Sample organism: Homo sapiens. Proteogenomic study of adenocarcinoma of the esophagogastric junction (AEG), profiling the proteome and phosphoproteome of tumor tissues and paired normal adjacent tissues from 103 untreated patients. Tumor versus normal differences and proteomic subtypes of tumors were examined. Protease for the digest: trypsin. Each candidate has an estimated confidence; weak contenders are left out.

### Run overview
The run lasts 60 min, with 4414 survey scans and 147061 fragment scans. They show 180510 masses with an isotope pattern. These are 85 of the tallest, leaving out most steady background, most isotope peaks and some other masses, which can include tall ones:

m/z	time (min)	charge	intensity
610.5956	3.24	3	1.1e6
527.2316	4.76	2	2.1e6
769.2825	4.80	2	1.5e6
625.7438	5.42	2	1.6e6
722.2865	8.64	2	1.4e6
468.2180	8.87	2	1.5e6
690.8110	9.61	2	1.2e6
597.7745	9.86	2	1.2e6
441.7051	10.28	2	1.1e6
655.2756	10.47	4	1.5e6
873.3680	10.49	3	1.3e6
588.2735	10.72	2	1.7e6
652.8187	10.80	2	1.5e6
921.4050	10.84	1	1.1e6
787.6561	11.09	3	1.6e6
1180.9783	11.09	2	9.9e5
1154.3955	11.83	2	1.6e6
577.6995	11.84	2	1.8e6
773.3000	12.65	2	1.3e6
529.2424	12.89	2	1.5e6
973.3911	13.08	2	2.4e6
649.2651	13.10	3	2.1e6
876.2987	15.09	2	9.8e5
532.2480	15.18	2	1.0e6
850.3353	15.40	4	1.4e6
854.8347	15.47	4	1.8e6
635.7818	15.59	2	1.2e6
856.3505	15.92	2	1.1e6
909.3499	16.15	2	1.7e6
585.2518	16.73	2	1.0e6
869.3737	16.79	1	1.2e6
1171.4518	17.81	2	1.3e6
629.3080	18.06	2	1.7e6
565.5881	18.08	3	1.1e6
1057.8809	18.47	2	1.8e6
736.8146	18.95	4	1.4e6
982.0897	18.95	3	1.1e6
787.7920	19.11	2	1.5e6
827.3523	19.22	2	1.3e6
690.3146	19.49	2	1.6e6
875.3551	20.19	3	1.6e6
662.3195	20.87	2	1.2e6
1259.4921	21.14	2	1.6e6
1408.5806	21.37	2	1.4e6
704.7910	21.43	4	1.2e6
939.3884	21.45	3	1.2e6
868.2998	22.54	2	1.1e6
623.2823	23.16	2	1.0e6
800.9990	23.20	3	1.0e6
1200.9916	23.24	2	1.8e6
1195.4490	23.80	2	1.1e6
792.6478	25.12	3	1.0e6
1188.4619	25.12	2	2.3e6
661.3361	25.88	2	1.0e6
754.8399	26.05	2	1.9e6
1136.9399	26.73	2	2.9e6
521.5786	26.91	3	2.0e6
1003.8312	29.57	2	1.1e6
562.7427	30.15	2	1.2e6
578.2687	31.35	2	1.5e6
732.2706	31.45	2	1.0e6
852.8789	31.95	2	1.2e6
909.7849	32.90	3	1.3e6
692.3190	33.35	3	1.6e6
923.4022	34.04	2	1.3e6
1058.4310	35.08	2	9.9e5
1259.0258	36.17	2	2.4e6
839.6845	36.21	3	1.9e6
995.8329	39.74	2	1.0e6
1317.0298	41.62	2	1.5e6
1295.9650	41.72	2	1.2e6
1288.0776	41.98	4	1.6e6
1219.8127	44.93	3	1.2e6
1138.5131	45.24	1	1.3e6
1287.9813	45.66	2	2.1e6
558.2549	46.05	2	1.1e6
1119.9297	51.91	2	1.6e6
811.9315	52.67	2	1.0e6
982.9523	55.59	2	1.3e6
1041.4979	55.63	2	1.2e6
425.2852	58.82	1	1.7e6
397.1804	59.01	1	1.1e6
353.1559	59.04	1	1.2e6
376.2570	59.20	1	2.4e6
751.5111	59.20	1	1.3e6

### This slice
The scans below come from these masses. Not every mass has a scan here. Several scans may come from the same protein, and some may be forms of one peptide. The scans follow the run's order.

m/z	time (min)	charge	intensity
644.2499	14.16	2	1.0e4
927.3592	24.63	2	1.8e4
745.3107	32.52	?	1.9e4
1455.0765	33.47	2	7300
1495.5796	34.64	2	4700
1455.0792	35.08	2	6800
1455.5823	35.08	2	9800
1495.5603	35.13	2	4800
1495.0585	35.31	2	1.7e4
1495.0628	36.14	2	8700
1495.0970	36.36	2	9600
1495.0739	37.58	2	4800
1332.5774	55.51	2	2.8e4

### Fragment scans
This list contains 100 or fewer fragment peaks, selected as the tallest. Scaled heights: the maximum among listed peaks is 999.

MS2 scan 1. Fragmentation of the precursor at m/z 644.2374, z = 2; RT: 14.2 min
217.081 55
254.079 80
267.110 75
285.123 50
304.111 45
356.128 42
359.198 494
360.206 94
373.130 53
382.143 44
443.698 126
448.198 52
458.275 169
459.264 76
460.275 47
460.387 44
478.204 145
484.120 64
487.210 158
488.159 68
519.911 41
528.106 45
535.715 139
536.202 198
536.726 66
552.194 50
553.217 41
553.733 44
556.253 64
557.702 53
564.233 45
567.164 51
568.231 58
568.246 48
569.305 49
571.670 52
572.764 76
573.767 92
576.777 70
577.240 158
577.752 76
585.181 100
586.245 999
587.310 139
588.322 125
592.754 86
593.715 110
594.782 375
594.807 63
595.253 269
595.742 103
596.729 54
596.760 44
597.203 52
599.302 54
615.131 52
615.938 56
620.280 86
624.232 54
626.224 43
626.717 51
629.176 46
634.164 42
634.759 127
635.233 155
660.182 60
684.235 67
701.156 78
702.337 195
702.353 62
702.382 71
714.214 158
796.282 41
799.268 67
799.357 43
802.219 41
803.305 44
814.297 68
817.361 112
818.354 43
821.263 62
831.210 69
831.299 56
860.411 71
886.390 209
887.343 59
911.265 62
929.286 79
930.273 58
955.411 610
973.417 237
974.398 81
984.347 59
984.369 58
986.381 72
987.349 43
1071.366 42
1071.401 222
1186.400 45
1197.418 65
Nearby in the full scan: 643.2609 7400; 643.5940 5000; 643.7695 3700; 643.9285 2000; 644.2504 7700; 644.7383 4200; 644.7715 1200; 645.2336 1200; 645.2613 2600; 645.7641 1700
Best candidate: TDSS(ph)DDEVSPR - 99%
Source protein: S-adenosylhomocysteine hydrolase-like protein 1 (AHCYL1, O43865)
Peak identities: 217.081 [b2], 304.111 [b3], 359.198 [y3], 373.130 [b4-H3PO4], 443.698 [y8-H3PO4++], 458.275 [y4], 487.210 [y9-H3PO4++], 488.159 [b5-H3PO4], 536.202 [y9++], 569.305 [y5-H2O], 587.310 [y5], 593.715 [y10++], 595.253 [parent-H3PO4++], 635.233 [parent-H2O++], 701.156 [b6], 702.337 [y6], 799.357 [y7-H2O], 817.361 [y7], 831.299 [b8-H3PO4], 886.390 [y8-H3PO4], 911.265 [b8-H2O], 929.286 [b8], 973.417 [y9-H3PO4], 984.369 [y8], 1071.401 [y9]

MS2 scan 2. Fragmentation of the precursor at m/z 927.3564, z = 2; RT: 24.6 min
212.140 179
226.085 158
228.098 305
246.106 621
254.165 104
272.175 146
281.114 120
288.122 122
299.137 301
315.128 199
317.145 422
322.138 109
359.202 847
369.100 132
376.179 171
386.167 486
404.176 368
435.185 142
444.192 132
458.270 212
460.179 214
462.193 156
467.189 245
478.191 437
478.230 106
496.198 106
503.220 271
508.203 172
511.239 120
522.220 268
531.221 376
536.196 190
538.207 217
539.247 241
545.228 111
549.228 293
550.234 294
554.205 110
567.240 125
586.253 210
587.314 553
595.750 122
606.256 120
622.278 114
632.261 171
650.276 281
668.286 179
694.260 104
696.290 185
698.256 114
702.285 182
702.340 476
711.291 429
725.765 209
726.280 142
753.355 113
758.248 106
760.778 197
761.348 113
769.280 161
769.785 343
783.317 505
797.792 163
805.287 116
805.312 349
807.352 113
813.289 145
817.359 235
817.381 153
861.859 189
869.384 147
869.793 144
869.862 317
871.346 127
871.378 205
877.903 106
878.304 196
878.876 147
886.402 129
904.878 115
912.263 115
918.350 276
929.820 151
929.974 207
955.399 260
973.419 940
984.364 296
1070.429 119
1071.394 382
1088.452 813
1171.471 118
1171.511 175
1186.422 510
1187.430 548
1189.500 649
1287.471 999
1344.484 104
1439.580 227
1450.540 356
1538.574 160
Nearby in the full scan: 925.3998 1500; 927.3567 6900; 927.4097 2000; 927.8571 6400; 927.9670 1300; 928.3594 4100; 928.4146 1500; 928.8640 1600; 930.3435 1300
Compared with scan 1, this peptide measures about 566.24 Da heavier. Shared peaks include that scan's y3, y4, y5, y6, y7, y8, y9 and y9++. Shifted by that mass: scan 1's b2 to 783.317 (b8 here).
Best candidate: SSAASYTDSS(ph)DDEVSPR - 98%
Source protein: S-adenosylhomocysteine hydrolase-like protein 1 (AHCYL1, O43865)
Peak identities: 228.098 [b3-H2O], 246.106 [b3], 272.175 [y2], 299.137 [b4-H2O], 317.145 [b4], 322.138 [internal ASY], 359.202 [y3], 376.179 [a5], 386.167 [b5-H2O], 404.176 [b5], 458.270 [y4], 536.196 [y9++], 539.247 [a6], 549.228 [b6-H2O], 567.240 [b6], 587.314 [y5], 650.276 [b7-H2O], 668.286 [b7], 702.340 [y6], 725.765 [y12++], 760.778 [y13-NH3++], 769.280 [y13++], 783.317 [b8], 817.359 [y7], 918.350 [parent-H2O++], 973.419 [y9-H3PO4], 984.364 [y8], 1071.394 [y9], 1088.452 [y10-H3PO4], 1186.422 [y10], 1187.430 [y10 isotope], 1189.500 [y11-H3PO4], 1287.471 [y11], 1439.580 [y13-H3PO4], 1450.540 [y12]

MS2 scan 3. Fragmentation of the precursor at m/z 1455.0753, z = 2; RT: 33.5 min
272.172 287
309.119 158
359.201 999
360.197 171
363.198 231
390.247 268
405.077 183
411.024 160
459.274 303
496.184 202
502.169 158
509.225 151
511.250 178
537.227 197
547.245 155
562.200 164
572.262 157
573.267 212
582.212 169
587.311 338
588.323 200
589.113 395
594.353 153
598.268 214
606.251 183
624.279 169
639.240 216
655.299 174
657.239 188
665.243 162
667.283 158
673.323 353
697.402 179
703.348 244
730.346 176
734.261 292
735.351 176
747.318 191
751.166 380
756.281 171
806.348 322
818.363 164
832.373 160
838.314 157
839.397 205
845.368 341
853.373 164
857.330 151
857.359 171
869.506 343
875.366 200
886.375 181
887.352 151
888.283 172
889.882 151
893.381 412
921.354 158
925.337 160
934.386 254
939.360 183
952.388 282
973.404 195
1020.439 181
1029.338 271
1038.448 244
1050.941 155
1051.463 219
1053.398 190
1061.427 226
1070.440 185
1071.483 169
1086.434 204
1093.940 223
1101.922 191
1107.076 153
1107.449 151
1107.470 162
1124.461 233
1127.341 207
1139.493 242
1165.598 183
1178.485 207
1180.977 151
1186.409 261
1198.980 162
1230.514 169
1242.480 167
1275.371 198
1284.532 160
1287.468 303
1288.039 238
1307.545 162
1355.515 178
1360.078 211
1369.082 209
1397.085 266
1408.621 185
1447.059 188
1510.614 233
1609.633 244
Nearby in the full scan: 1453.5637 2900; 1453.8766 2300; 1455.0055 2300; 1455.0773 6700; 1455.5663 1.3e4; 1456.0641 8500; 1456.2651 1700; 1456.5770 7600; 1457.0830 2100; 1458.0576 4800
Compared with scan 2, the neutral mass is about 1055.44 Da heavier. The peaks in common include scan 2's y2, y3, y5, y10 and y11.
Best candidate: SISQSSTDSYSSAASYTDSS(ph)DDEVSPR - 65%; alternatively SISQSSTDSYSSAASYTDS(ph)SDDEVSPR - 20%; alternatively other - 15%
Localization is not certain.
Source protein: S-adenosylhomocysteine hydrolase-like protein 1 (AHCYL1, O43865)
Peak identities under the best match: 272.172 [y2], 359.201 [y3], 572.262 [b6-H2O], 587.311 [y5], 806.348 [b8], 875.366 [b9-H2O], 893.381 [b9], 1186.409 [y10], 1230.514 [b12], 1287.468 [y11], 1510.614 [y14-H3PO4]

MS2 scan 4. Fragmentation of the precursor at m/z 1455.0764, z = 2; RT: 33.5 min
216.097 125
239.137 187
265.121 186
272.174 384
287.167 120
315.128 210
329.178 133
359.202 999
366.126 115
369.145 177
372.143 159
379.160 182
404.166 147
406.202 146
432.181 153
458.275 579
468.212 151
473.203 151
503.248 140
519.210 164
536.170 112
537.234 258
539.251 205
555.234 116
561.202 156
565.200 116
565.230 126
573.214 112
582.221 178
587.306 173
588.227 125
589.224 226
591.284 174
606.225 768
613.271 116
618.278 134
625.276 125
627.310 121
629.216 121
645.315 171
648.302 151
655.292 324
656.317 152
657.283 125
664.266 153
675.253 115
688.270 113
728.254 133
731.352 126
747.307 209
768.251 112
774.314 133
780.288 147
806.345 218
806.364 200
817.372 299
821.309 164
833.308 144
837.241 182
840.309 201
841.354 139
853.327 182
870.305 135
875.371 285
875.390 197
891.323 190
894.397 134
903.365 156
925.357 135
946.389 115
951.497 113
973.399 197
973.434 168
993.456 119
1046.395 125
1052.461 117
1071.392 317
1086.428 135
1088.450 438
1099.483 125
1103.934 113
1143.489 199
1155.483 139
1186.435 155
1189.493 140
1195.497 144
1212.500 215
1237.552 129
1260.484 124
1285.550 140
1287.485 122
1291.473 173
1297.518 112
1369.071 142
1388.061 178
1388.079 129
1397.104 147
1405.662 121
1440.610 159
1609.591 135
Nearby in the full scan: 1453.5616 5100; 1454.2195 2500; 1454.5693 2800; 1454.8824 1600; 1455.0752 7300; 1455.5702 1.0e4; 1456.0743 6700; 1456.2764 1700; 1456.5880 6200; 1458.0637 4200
Against scan 2, the neutral mass is about 1055.44 Da heavier. Shared peaks include scan 2's y2, y3, y4, y5, y7, y9, y10 and y11.
Best candidate: SISQSSTDSYSSAASYTDSS(ph)DDEVSPR - 75%; alternatively SISQSSTDSYSSAASYTDS(ph)SDDEVSPR - 10%
Localization is not certain.
Source protein: S-adenosylhomocysteine hydrolase-like protein 1 (AHCYL1, O43865)
Peak identities under the best match: 272.174 [y2], 359.202 [y3], 458.275 [y4], 503.248 [b5], 587.306 [y5], 806.345 [b8], 817.372 [y7], 840.309 [y15++], 875.371 [b9-H2O], 973.434 [y9-H3PO4], 1071.392 [y9], 1088.450 [y10-H3PO4], 1143.489 [b11], 1186.435 [y10], 1189.493 [y11-H3PO4], 1212.500 [b12-H2O], 1287.485 [y11]

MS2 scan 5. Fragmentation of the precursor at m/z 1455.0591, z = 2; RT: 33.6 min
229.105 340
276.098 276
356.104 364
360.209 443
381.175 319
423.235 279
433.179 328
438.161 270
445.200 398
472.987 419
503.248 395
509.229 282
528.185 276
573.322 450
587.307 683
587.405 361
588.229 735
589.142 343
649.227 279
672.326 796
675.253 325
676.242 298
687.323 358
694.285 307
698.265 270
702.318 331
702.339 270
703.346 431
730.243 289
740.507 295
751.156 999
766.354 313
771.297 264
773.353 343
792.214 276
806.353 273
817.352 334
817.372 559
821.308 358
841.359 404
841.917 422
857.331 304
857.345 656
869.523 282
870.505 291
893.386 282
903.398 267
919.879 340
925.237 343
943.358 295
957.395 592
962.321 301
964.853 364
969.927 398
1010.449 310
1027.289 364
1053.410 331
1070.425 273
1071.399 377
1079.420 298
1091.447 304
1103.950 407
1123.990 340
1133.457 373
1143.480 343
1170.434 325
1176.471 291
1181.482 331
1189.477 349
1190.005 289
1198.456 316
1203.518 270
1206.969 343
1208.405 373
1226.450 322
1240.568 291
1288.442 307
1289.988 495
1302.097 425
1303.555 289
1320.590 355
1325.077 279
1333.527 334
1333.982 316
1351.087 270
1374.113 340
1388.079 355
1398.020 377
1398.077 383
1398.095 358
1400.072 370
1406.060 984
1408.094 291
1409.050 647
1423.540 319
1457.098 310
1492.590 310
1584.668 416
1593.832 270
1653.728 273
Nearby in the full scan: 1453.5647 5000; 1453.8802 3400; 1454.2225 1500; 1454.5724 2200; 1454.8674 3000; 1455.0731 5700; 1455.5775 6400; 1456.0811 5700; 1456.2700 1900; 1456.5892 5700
Against scan 2, the neutral mass is about 1055.41 Da heavier. Recurring here: that scan's y5, y6, y7 and y9.
Best candidate: SISQSSTDSYSSAASYTDSS(ph)DDEVSPR - 55%; alternatively SISQSSTDSYSSAASYTDS(ph)SDDEVSPR - 30%; alternatively other - 15%
Localization is not certain.
Source protein: S-adenosylhomocysteine hydrolase-like protein 1 (AHCYL1, O43865)
Peak identities under the best match: 503.248 [b5], 587.307 [y5], 702.339 [y6], 806.353 [b8], 817.372 [y7], 893.386 [b9], 1071.399 [y9], 1143.480 [b11]

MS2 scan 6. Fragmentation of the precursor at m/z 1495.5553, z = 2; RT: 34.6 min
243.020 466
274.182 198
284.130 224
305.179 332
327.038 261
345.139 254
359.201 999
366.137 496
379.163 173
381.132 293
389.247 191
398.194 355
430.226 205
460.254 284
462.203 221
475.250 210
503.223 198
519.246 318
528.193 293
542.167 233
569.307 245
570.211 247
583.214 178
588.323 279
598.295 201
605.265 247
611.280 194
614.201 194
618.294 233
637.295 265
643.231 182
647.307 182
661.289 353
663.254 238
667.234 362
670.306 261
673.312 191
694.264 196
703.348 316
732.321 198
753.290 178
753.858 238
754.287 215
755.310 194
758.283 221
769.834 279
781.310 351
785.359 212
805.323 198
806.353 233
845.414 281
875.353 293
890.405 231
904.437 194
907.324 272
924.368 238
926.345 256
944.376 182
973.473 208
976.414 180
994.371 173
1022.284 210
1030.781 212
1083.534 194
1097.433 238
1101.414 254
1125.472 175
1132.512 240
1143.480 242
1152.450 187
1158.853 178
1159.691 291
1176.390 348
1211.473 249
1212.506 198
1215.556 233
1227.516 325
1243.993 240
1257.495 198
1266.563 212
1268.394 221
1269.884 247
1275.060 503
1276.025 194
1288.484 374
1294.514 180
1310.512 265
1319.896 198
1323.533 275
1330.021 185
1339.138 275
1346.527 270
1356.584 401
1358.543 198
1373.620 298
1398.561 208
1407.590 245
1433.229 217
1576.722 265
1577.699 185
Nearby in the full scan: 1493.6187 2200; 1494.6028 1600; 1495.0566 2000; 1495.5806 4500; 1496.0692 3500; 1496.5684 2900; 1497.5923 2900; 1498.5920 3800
Best candidate: unknown

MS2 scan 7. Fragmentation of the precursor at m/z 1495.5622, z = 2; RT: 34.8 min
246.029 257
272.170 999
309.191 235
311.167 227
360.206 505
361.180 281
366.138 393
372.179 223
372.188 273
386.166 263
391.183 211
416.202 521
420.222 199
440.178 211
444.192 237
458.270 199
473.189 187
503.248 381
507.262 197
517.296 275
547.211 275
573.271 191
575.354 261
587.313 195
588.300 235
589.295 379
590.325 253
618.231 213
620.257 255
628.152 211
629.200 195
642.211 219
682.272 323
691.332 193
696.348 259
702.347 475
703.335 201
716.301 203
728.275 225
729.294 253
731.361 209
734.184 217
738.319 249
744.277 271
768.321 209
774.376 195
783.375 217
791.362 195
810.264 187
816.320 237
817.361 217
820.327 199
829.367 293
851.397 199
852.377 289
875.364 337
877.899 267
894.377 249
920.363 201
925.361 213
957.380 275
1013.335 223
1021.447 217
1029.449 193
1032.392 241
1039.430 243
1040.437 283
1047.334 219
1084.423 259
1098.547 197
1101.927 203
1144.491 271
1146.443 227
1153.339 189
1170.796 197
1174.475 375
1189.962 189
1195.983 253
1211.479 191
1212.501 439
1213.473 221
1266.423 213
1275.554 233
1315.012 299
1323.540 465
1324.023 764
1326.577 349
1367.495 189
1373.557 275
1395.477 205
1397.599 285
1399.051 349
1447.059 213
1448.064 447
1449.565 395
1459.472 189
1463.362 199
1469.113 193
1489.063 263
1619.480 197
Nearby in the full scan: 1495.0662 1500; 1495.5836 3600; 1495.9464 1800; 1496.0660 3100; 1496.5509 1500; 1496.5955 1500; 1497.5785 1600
Best candidate: unassigned

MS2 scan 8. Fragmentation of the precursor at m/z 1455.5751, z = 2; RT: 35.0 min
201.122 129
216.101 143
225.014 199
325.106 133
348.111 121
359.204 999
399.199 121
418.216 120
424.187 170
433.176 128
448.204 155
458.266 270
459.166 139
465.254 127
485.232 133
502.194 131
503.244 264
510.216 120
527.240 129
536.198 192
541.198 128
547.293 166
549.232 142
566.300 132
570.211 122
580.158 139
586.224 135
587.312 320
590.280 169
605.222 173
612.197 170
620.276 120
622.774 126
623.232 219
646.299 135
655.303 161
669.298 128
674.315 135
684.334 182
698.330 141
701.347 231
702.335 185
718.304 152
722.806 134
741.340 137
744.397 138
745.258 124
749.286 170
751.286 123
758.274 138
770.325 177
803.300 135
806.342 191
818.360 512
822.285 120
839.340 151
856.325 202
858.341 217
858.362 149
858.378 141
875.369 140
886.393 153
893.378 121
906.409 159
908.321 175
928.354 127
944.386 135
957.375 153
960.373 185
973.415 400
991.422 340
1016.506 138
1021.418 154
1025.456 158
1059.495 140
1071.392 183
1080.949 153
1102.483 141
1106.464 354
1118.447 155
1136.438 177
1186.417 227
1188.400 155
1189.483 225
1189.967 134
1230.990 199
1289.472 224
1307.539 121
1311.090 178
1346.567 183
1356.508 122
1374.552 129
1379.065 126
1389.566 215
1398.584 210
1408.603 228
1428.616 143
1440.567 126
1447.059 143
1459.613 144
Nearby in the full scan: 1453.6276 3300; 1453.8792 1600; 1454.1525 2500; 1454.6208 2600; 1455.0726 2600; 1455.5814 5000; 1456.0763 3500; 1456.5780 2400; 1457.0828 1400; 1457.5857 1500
Best candidate: SISQSSTDSYSSAASYTDSS(ph)DDEVSPR via the M+1 peak - 80%; alternatively SISQSSTDSYSSAASYTDS(ph)SDDEVSPR via the M+1 peak - 15%
Localization is not certain.
Source protein: S-adenosylhomocysteine hydrolase-like protein 1 (AHCYL1, O43865)
Peak identities under the best match: 201.122 [b2], 359.204 [y3], 458.266 [y4], 459.166 [internal DDEV], 485.232 [b5-H2O], 503.244 [b5], 587.312 [y5], 590.280 [b6], 684.334 [y6-H2O], 702.335 [y6], 806.342 [b8], 875.369 [b9-H2O], 886.393 [y8-H3PO4], 893.378 [b9], 973.415 [y9-H3PO4], 1071.392 [y9], 1186.417 [y10], 1189.483 [y11-H3PO4], 1459.613 [b15]

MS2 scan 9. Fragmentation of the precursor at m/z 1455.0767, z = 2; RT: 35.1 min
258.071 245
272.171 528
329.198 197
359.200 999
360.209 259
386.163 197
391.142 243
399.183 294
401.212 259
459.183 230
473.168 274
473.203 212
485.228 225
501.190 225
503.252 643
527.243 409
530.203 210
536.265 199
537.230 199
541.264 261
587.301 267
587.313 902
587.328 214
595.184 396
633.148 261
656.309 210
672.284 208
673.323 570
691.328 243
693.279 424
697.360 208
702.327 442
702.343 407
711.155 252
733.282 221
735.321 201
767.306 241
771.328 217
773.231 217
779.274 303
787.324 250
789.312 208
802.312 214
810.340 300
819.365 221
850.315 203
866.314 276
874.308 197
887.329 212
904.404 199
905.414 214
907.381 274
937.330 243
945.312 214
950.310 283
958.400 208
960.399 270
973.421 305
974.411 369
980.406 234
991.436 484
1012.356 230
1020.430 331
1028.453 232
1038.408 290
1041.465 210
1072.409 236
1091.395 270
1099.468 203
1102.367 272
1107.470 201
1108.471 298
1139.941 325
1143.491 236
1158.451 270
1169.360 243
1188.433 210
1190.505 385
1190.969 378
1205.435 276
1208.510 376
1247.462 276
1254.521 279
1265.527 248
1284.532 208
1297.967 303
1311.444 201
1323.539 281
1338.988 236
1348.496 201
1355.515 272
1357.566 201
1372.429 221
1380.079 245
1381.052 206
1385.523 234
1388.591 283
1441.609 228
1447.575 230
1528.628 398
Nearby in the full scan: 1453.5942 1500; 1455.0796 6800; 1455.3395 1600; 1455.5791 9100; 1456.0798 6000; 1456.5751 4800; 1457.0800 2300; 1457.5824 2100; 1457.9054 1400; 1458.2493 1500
Best candidate: SISQSSTDS(ph)YSSAASYTDSSDDEVSPR - 20%; alternatively SISQSSTDSYSS(ph)AASYTDSSDDEVSPR - 15%; alternatively SISQSSTDSYS(ph)SAASYTDSSDDEVSPR - 15%; alternatively SISQSSTDSYSSAASYT(ph)DSSDDEVSPR - 10%; alternatively other - 40%
Localization is not certain.
Source protein: S-adenosylhomocysteine hydrolase-like protein 1 (AHCYL1, O43865), if the peptide is right
Peak identities under the best match: 272.171 [y2], 359.200 [y3], 399.183 [b4-NH3], 485.228 [b5-H2O], 503.252 [b5], 587.313 [y5], 673.323 [b7-H2O], 691.328 [b7], 702.343 [y6], 789.312 [b8-NH3], 904.404 [y8], 905.414 [y8 isotope], 960.399 [y18-NH3++], 973.421 [y9-H2O], 974.411 [y9-NH3], 991.436 [y9], 1205.435 [b11-H2O], 1247.462 [y23++], 1441.609 [b15-H3PO4], 1528.628 [y14]

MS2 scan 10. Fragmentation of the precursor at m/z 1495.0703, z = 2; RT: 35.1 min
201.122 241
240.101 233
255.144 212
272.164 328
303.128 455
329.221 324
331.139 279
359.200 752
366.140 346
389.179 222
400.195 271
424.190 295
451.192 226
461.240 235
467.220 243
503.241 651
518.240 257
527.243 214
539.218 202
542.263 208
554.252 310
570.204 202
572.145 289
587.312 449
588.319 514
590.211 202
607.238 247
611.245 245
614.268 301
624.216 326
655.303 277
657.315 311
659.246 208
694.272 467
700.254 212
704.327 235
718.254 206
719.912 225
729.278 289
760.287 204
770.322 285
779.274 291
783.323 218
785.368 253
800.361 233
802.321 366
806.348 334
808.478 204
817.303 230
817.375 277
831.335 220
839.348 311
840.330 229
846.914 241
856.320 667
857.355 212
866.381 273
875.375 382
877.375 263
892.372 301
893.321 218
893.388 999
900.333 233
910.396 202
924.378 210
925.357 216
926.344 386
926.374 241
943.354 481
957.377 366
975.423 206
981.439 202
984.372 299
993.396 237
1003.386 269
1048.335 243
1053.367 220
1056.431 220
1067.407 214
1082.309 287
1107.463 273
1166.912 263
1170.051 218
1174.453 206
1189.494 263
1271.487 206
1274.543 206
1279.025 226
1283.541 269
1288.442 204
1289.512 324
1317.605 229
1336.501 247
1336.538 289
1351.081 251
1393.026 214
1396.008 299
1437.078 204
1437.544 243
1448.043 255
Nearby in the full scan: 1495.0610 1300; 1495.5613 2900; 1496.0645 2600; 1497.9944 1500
Best candidate: SISQSSTDSYSSAAS(ph)YTDSS(ph)DDEVSPR - 30%; alternatively SISQSSTDSYSSAAS(ph)YTDS(ph)SDDEVSPR - 15%; alternatively SISQSSTDSYS(ph)SAASYTDSS(ph)DDEVSPR - 5%; alternatively SISQSSTDSYSS(ph)AASYTDSS(ph)DDEVSPR - 5%; alternatively other - 45%
Localization is not certain.
Source protein: S-adenosylhomocysteine hydrolase-like protein 1 (AHCYL1, O43865), if the peptide is right
Peak identities under the best match: 201.122 [b2], 255.144 [y2-NH3], 303.128 [internal SQS], 359.200 [y3], 503.241 [b5], 587.312 [y5], 760.287 [y13-H3PO4++], 806.348 [b8], 817.375 [y7], 831.335 [y15-H3PO4++], 875.375 [b9-H2O], 893.388 [b9], 984.372 [y8], 1053.367 [y9-H2O], 1056.431 [b10], 1189.494 [y11-H3PO4], 1283.541 [b13-H2O]

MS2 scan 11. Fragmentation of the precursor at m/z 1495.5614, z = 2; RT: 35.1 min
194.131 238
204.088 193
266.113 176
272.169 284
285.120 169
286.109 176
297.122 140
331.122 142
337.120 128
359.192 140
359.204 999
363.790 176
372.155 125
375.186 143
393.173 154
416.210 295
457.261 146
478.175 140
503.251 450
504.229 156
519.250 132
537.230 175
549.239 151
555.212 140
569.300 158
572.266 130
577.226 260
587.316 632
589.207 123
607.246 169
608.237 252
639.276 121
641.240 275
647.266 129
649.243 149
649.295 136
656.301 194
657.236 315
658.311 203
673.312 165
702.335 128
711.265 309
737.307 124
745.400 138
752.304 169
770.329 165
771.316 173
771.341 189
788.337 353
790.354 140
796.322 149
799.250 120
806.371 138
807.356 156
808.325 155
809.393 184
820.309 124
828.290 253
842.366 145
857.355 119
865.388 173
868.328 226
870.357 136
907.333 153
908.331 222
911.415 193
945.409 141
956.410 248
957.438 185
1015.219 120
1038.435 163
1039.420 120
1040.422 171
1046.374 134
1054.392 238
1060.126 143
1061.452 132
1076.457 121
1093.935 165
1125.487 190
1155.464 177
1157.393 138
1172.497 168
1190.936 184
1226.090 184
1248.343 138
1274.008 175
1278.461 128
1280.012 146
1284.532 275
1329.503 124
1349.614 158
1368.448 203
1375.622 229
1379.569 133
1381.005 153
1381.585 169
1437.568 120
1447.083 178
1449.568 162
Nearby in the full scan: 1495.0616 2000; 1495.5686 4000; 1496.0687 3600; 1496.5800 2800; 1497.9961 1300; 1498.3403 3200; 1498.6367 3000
Best candidate: unassigned

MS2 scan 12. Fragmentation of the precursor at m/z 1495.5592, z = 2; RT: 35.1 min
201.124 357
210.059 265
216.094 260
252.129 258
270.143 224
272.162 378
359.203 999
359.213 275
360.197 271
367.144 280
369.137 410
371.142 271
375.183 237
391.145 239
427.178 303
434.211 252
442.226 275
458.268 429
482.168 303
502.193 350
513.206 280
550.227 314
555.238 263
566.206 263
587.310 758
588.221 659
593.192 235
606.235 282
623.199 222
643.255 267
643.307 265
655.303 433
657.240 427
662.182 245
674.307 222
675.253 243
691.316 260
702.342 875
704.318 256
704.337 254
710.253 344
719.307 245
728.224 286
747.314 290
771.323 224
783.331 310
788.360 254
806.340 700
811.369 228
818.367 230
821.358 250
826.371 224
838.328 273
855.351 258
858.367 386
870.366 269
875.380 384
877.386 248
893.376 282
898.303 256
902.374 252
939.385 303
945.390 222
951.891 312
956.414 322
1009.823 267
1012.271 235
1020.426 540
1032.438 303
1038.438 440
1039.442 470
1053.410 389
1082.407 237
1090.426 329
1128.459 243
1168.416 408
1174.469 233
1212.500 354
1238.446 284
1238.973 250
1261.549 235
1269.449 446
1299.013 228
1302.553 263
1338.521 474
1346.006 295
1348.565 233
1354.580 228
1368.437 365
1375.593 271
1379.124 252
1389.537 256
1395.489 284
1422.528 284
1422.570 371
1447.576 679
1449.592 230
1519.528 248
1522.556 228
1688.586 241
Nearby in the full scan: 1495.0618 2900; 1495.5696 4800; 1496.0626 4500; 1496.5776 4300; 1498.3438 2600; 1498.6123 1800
Best candidate: SISQSSTDSYSSAASYTDS(ph)S(ph)DDEVSPR via the M+1 peak - 75%; alternatively SISQSSTDSYSSAASYT(ph)DS(ph)SDDEVSPR via the M+1 peak - 5%; alternatively other - 20%
Localization is not certain.
Source protein: S-adenosylhomocysteine hydrolase-like protein 1 (AHCYL1, O43865)
Peak identities under the best match: 201.124 [b2], 270.143 [b3-H2O], 359.203 [y3], 391.145 [internal SSTD], 458.268 [y4], 587.310 [y5], 674.307 [b7-NH3], 691.316 [b7], 702.342 [y6], 806.340 [b8], 875.380 [b9-H2O], 893.376 [b9], 1038.438 [b10-H2O], 1039.442 [b10-H2O isotope], 1168.416 [y10-H3PO4], 1212.500 [b12-H2O], 1238.446 [y23-H3PO4++], 1269.449 [y11-H3PO4], 1346.006 [y25-H3PO4++], 1354.580 [b14-H2O], 1519.528 [y13-H3PO4], 1688.586 [y14]

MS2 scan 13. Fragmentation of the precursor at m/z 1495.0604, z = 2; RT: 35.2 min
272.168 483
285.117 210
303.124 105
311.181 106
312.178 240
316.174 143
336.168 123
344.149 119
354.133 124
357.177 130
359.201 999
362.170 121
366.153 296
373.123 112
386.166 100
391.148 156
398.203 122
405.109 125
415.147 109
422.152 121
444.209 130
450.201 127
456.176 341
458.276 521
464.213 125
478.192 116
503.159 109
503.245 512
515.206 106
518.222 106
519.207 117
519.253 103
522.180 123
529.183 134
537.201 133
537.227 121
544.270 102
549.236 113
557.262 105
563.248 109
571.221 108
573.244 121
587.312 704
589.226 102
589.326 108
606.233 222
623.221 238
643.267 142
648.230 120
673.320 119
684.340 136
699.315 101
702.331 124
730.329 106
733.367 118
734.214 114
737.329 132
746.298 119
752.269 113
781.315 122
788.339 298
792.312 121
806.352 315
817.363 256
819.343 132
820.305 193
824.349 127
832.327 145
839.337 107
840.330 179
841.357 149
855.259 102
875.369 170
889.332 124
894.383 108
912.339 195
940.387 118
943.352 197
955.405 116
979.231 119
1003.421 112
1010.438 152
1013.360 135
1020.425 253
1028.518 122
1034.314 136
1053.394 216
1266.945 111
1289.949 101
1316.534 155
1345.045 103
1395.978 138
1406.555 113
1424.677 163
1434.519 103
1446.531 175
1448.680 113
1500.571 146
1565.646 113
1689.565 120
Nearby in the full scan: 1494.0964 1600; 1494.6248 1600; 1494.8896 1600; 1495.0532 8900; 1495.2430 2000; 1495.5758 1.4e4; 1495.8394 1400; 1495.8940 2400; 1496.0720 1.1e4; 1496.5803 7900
Best candidate: SISQSSTDSYSSAASYTDS(ph)S(ph)DDEVSPR - 20%; alternatively SISQSSTDSYSSAAS(ph)YTDSS(ph)DDEVSPR - 5%; alternatively SISQSSTDSYSSAAS(ph)YTDS(ph)SDDEVSPR - 5%; alternatively other - 70%
Localization is not certain.
Source protein: S-adenosylhomocysteine hydrolase-like protein 1 (AHCYL1, O43865), if the peptide is right
Peak identities under the best match: 272.168 [y2], 359.201 [y3], 398.203 [b4-H2O], 458.276 [y4], 503.245 [b5], 573.244 [b6-NH3], 587.312 [y5], 673.320 [b7-H2O], 684.340 [y6-H2O], 702.331 [y6], 788.339 [b8-H2O], 806.352 [b8], 817.363 [y7], 875.369 [b9-H2O], 1053.394 [y9-H3PO4]

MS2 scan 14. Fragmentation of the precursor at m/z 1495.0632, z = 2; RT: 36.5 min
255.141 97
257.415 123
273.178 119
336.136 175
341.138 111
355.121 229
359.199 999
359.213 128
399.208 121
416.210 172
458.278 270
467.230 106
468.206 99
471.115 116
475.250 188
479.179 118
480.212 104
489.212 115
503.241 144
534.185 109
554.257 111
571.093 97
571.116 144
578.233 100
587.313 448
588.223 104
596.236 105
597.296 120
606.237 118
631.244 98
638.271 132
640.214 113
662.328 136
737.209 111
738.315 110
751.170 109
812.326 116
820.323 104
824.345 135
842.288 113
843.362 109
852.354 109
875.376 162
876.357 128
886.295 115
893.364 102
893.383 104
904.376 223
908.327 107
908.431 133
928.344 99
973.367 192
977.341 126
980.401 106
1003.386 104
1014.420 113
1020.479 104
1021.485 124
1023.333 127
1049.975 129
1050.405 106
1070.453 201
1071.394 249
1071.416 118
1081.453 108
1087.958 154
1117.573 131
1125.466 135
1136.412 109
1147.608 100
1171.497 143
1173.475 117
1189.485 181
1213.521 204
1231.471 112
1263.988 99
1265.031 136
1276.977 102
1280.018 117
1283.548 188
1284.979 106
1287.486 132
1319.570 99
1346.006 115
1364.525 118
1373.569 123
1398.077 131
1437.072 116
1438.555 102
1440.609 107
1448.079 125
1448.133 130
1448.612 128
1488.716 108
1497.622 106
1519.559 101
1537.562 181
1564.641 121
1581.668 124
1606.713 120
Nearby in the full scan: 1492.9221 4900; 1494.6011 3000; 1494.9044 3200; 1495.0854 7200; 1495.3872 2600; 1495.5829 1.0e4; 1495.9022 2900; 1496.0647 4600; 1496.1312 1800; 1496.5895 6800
Best candidate: SISQSSTDSYSS(ph)AASYTDSS(ph)DDEVSPR - 15%; alternatively SISQSSTDSYSS(ph)AASYTDS(ph)SDDEVSPR - 15%; alternatively SISQSSTDSYS(ph)SAASYTDSS(ph)DDEVSPR - 10%; alternatively SISQSSTDSYS(ph)SAASYTDS(ph)SDDEVSPR - 10%; alternatively other - 50%
Localization is not certain.
Source protein: S-adenosylhomocysteine hydrolase-like protein 1 (AHCYL1, O43865), if the peptide is right
Peak identities under the best match: 255.141 [y2-NH3], 359.199 [y3], 416.210 [b4], 458.278 [y4], 475.250 [a5], 503.241 [b5], 587.313 [y5], 875.376 [b9-H2O], 876.357 [b9-NH3], 893.383 [b9], 1071.394 [y9], 1125.466 [b11-H2O], 1189.485 [y11-H3PO4], 1283.548 [b13-H3PO4], 1287.486 [y11], 1346.006 [y25-H3PO4++], 1519.559 [y13-H2O], 1537.562 [y13], 1581.668 [y15-H3PO4]

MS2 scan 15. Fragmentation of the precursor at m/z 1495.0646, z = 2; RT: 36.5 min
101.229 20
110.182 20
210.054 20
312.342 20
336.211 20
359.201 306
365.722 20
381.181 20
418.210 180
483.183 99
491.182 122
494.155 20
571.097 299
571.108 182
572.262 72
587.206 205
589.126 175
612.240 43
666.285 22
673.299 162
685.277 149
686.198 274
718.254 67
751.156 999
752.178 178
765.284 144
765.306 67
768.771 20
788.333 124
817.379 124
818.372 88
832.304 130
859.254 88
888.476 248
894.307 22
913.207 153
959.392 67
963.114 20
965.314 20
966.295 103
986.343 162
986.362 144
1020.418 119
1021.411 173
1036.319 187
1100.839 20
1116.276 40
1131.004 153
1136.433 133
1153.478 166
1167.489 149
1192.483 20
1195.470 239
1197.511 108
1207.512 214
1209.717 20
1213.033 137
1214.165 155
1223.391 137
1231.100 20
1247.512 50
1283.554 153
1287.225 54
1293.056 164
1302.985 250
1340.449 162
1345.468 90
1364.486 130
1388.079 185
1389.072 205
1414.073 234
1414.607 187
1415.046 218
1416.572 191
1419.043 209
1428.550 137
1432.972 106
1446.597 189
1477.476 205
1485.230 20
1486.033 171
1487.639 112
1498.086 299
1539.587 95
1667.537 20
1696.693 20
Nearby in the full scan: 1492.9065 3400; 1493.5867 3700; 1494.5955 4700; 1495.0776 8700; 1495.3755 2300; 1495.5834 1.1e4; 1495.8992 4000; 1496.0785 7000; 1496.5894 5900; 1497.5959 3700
Best candidate: S(ph)ISQSSTDSYSSAAS(ph)YTDSSDDEVSPR - 30%; alternatively S(ph)ISQSSTDSYSSAASYTDSS(ph)DDEVSPR - 15%; alternatively S(ph)ISQSSTDSYSSAASYTDS(ph)SDDEVSPR - 5%; alternatively S(ph)ISQSSTDSYSS(ph)AASYTDSSDDEVSPR - 5%; alternatively other - 45%
Localization is not certain.
Source protein: S-adenosylhomocysteine hydrolase-like protein 1 (AHCYL1, O43865), if the peptide is right
Peak identities under the best match: 359.201 [y3], 572.262 [b6-H3PO4], 788.333 [b8-H3PO4], 817.379 [y7], 1136.433 [b10], 1207.512 [y11], 1283.554 [b13-H3PO4], 1302.985 [y24-NH3++], 1364.486 [b13-NH3], 1486.033 [parent-H2O++]

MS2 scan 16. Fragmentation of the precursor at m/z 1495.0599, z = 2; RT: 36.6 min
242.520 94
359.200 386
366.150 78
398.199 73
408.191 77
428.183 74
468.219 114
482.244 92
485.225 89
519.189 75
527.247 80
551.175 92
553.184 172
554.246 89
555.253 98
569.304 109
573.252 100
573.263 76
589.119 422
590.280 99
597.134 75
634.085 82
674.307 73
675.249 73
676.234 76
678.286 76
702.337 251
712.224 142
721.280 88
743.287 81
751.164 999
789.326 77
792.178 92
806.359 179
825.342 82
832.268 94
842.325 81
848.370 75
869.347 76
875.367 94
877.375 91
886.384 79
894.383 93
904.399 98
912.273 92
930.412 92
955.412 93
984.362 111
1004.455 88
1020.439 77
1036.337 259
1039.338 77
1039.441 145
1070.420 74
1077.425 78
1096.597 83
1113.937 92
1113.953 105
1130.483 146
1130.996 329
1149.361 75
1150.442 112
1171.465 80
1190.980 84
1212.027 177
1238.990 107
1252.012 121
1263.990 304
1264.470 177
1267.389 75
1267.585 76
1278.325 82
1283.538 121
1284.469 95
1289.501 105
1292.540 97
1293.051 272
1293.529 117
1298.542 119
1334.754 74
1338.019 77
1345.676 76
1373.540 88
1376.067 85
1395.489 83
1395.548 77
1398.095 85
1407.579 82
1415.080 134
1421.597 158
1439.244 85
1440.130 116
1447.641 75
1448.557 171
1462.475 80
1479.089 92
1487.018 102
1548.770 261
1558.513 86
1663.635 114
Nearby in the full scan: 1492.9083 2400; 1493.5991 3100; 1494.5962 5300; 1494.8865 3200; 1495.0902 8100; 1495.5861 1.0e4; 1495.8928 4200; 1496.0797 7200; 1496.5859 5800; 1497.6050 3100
Best candidate: SISQSSTDSYSSAASYTDS(ph)S(ph)DDEVSPR - 10%; alternatively SISQSSTDSYSSAAS(ph)YTDSS(ph)DDEVSPR - 10%; alternatively SISQSSTDSYSSAASYT(ph)DSS(ph)DDEVSPR - 5%; alternatively SISQSSTDSYSSAAS(ph)YTDS(ph)SDDEVSPR - 5%; alternatively other - 70%
Localization is not certain.
Source protein: S-adenosylhomocysteine hydrolase-like protein 1 (AHCYL1, O43865), if the peptide is right
Peak identities under the best match: 359.200 [y3], 398.199 [b4-H2O], 485.225 [b5-H2O], 569.304 [y5-H2O], 573.252 [b6-NH3], 590.280 [b6], 674.307 [b7-NH3], 702.337 [y6], 789.326 [b8-NH3], 806.359 [b8], 875.367 [b9-H2O], 886.384 [y8-H3PO4], 984.362 [y8], 1039.441 [b10-NH3], 1283.538 [b13-H2O]

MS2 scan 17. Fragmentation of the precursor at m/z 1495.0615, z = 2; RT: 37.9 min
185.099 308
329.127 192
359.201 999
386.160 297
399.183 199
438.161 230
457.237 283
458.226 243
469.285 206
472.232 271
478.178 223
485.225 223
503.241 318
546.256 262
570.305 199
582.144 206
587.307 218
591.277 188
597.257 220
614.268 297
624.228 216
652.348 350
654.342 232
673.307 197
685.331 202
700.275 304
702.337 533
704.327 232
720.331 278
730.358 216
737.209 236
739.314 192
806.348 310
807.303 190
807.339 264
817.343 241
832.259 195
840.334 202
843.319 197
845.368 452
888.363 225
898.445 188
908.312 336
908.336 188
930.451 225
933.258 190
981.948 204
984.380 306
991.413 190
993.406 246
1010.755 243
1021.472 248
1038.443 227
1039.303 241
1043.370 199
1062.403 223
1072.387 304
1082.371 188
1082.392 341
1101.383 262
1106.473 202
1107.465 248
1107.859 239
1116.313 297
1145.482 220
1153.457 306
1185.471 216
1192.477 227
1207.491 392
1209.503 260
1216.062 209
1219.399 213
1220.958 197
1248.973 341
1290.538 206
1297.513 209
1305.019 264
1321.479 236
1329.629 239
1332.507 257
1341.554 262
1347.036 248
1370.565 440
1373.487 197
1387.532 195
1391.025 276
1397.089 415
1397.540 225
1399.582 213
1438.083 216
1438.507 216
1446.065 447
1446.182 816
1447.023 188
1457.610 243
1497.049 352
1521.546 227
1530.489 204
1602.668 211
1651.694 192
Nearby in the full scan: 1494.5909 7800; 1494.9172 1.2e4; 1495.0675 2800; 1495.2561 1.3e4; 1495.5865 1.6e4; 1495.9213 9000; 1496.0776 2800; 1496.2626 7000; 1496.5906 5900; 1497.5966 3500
Best candidate: SISQSSTDS(ph)YSS(ph)AASYTDSSDDEVSPR - 20%; alternatively SISQSSTDSYS(ph)S(ph)AASYTDSSDDEVSPR - 20%; alternatively SISQSSTDS(ph)YS(ph)SAASYTDSSDDEVSPR - 10%; alternatively SISQSSTDSYSS(ph)AAS(ph)YTDSSDDEVSPR - 5%; alternatively other - 45%
Localization is not certain.
Source protein: S-adenosylhomocysteine hydrolase-like protein 1 (AHCYL1, O43865), if the peptide is right
Peak identities under the best match: 359.201 [y3], 399.183 [b4-NH3], 485.225 [b5-H2O], 503.241 [b5], 587.307 [y5], 673.307 [b7-H2O], 702.337 [y6], 806.348 [b8], 991.413 [y9], 1038.443 [b10-H3PO4], 1106.473 [y10], 1207.491 [y11], 1370.565 [y12], 1446.065 [parent-H3PO4++], 1457.610 [y13], 1521.546 [b15-H3PO4]

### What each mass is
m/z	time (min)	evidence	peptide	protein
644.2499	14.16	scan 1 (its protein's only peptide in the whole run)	TDSS(ph)DDEVSPR	AHCYL1 (rests on one peptide)
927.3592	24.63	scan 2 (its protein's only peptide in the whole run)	SSAASYTDSS(ph)DDEVSPR	AHCYL1 (rests on one peptide)
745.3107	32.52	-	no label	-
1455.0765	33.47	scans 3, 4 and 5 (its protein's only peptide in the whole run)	SISQSSTDSYSSAASYTDSS(ph)DDEVSPR (site uncertain)	AHCYL1 (rests on one peptide)
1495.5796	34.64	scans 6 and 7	no label	-
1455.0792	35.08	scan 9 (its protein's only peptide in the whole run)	SISQSSTDS(ph)YSSAASYTDSSDDEVSPR (only a guess)	AHCYL1, if the peptide is right (rests on one peptide)
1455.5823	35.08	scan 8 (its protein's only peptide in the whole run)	SISQSSTDSYSSAASYTDSS(ph)DDEVSPR via the M+1 peak (site uncertain)	AHCYL1 (rests on one peptide)
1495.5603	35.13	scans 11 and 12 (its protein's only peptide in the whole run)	SISQSSTDSYSSAASYTDS(ph)S(ph)DDEVSPR via the M+1 peak (site uncertain)	AHCYL1 (rests on one peptide)
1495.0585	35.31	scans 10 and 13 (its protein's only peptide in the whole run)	SISQSSTDSYSSAAS(ph)YTDSS(ph)DDEVSPR (only a guess)	AHCYL1, if the peptide is right (rests on one peptide)
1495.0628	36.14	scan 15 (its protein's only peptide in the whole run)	S(ph)ISQSSTDSYSSAAS(ph)YTDSSDDEVSPR (only a guess)	AHCYL1, if the peptide is right (rests on one peptide)
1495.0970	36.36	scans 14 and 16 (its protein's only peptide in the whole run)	SISQSSTDSYSS(ph)AASYTDSS(ph)DDEVSPR (only a guess)	AHCYL1, if the peptide is right (rests on one peptide)
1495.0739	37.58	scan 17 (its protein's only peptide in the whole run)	SISQSSTDS(ph)YSS(ph)AASYTDSSDDEVSPR (only a guess)	AHCYL1, if the peptide is right (rests on one peptide)
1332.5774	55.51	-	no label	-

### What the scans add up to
- Scans 1, 2, 3, 4, 5, 8 and 12: 3 peptides of S-adenosylhomocysteine hydrolase-like protein 1 (AHCYL1, O43865). These scans cover residues 66-92 of its 530 residues. Scans 9, 10, 13, 14, 15, 16 and 17 may belong here too.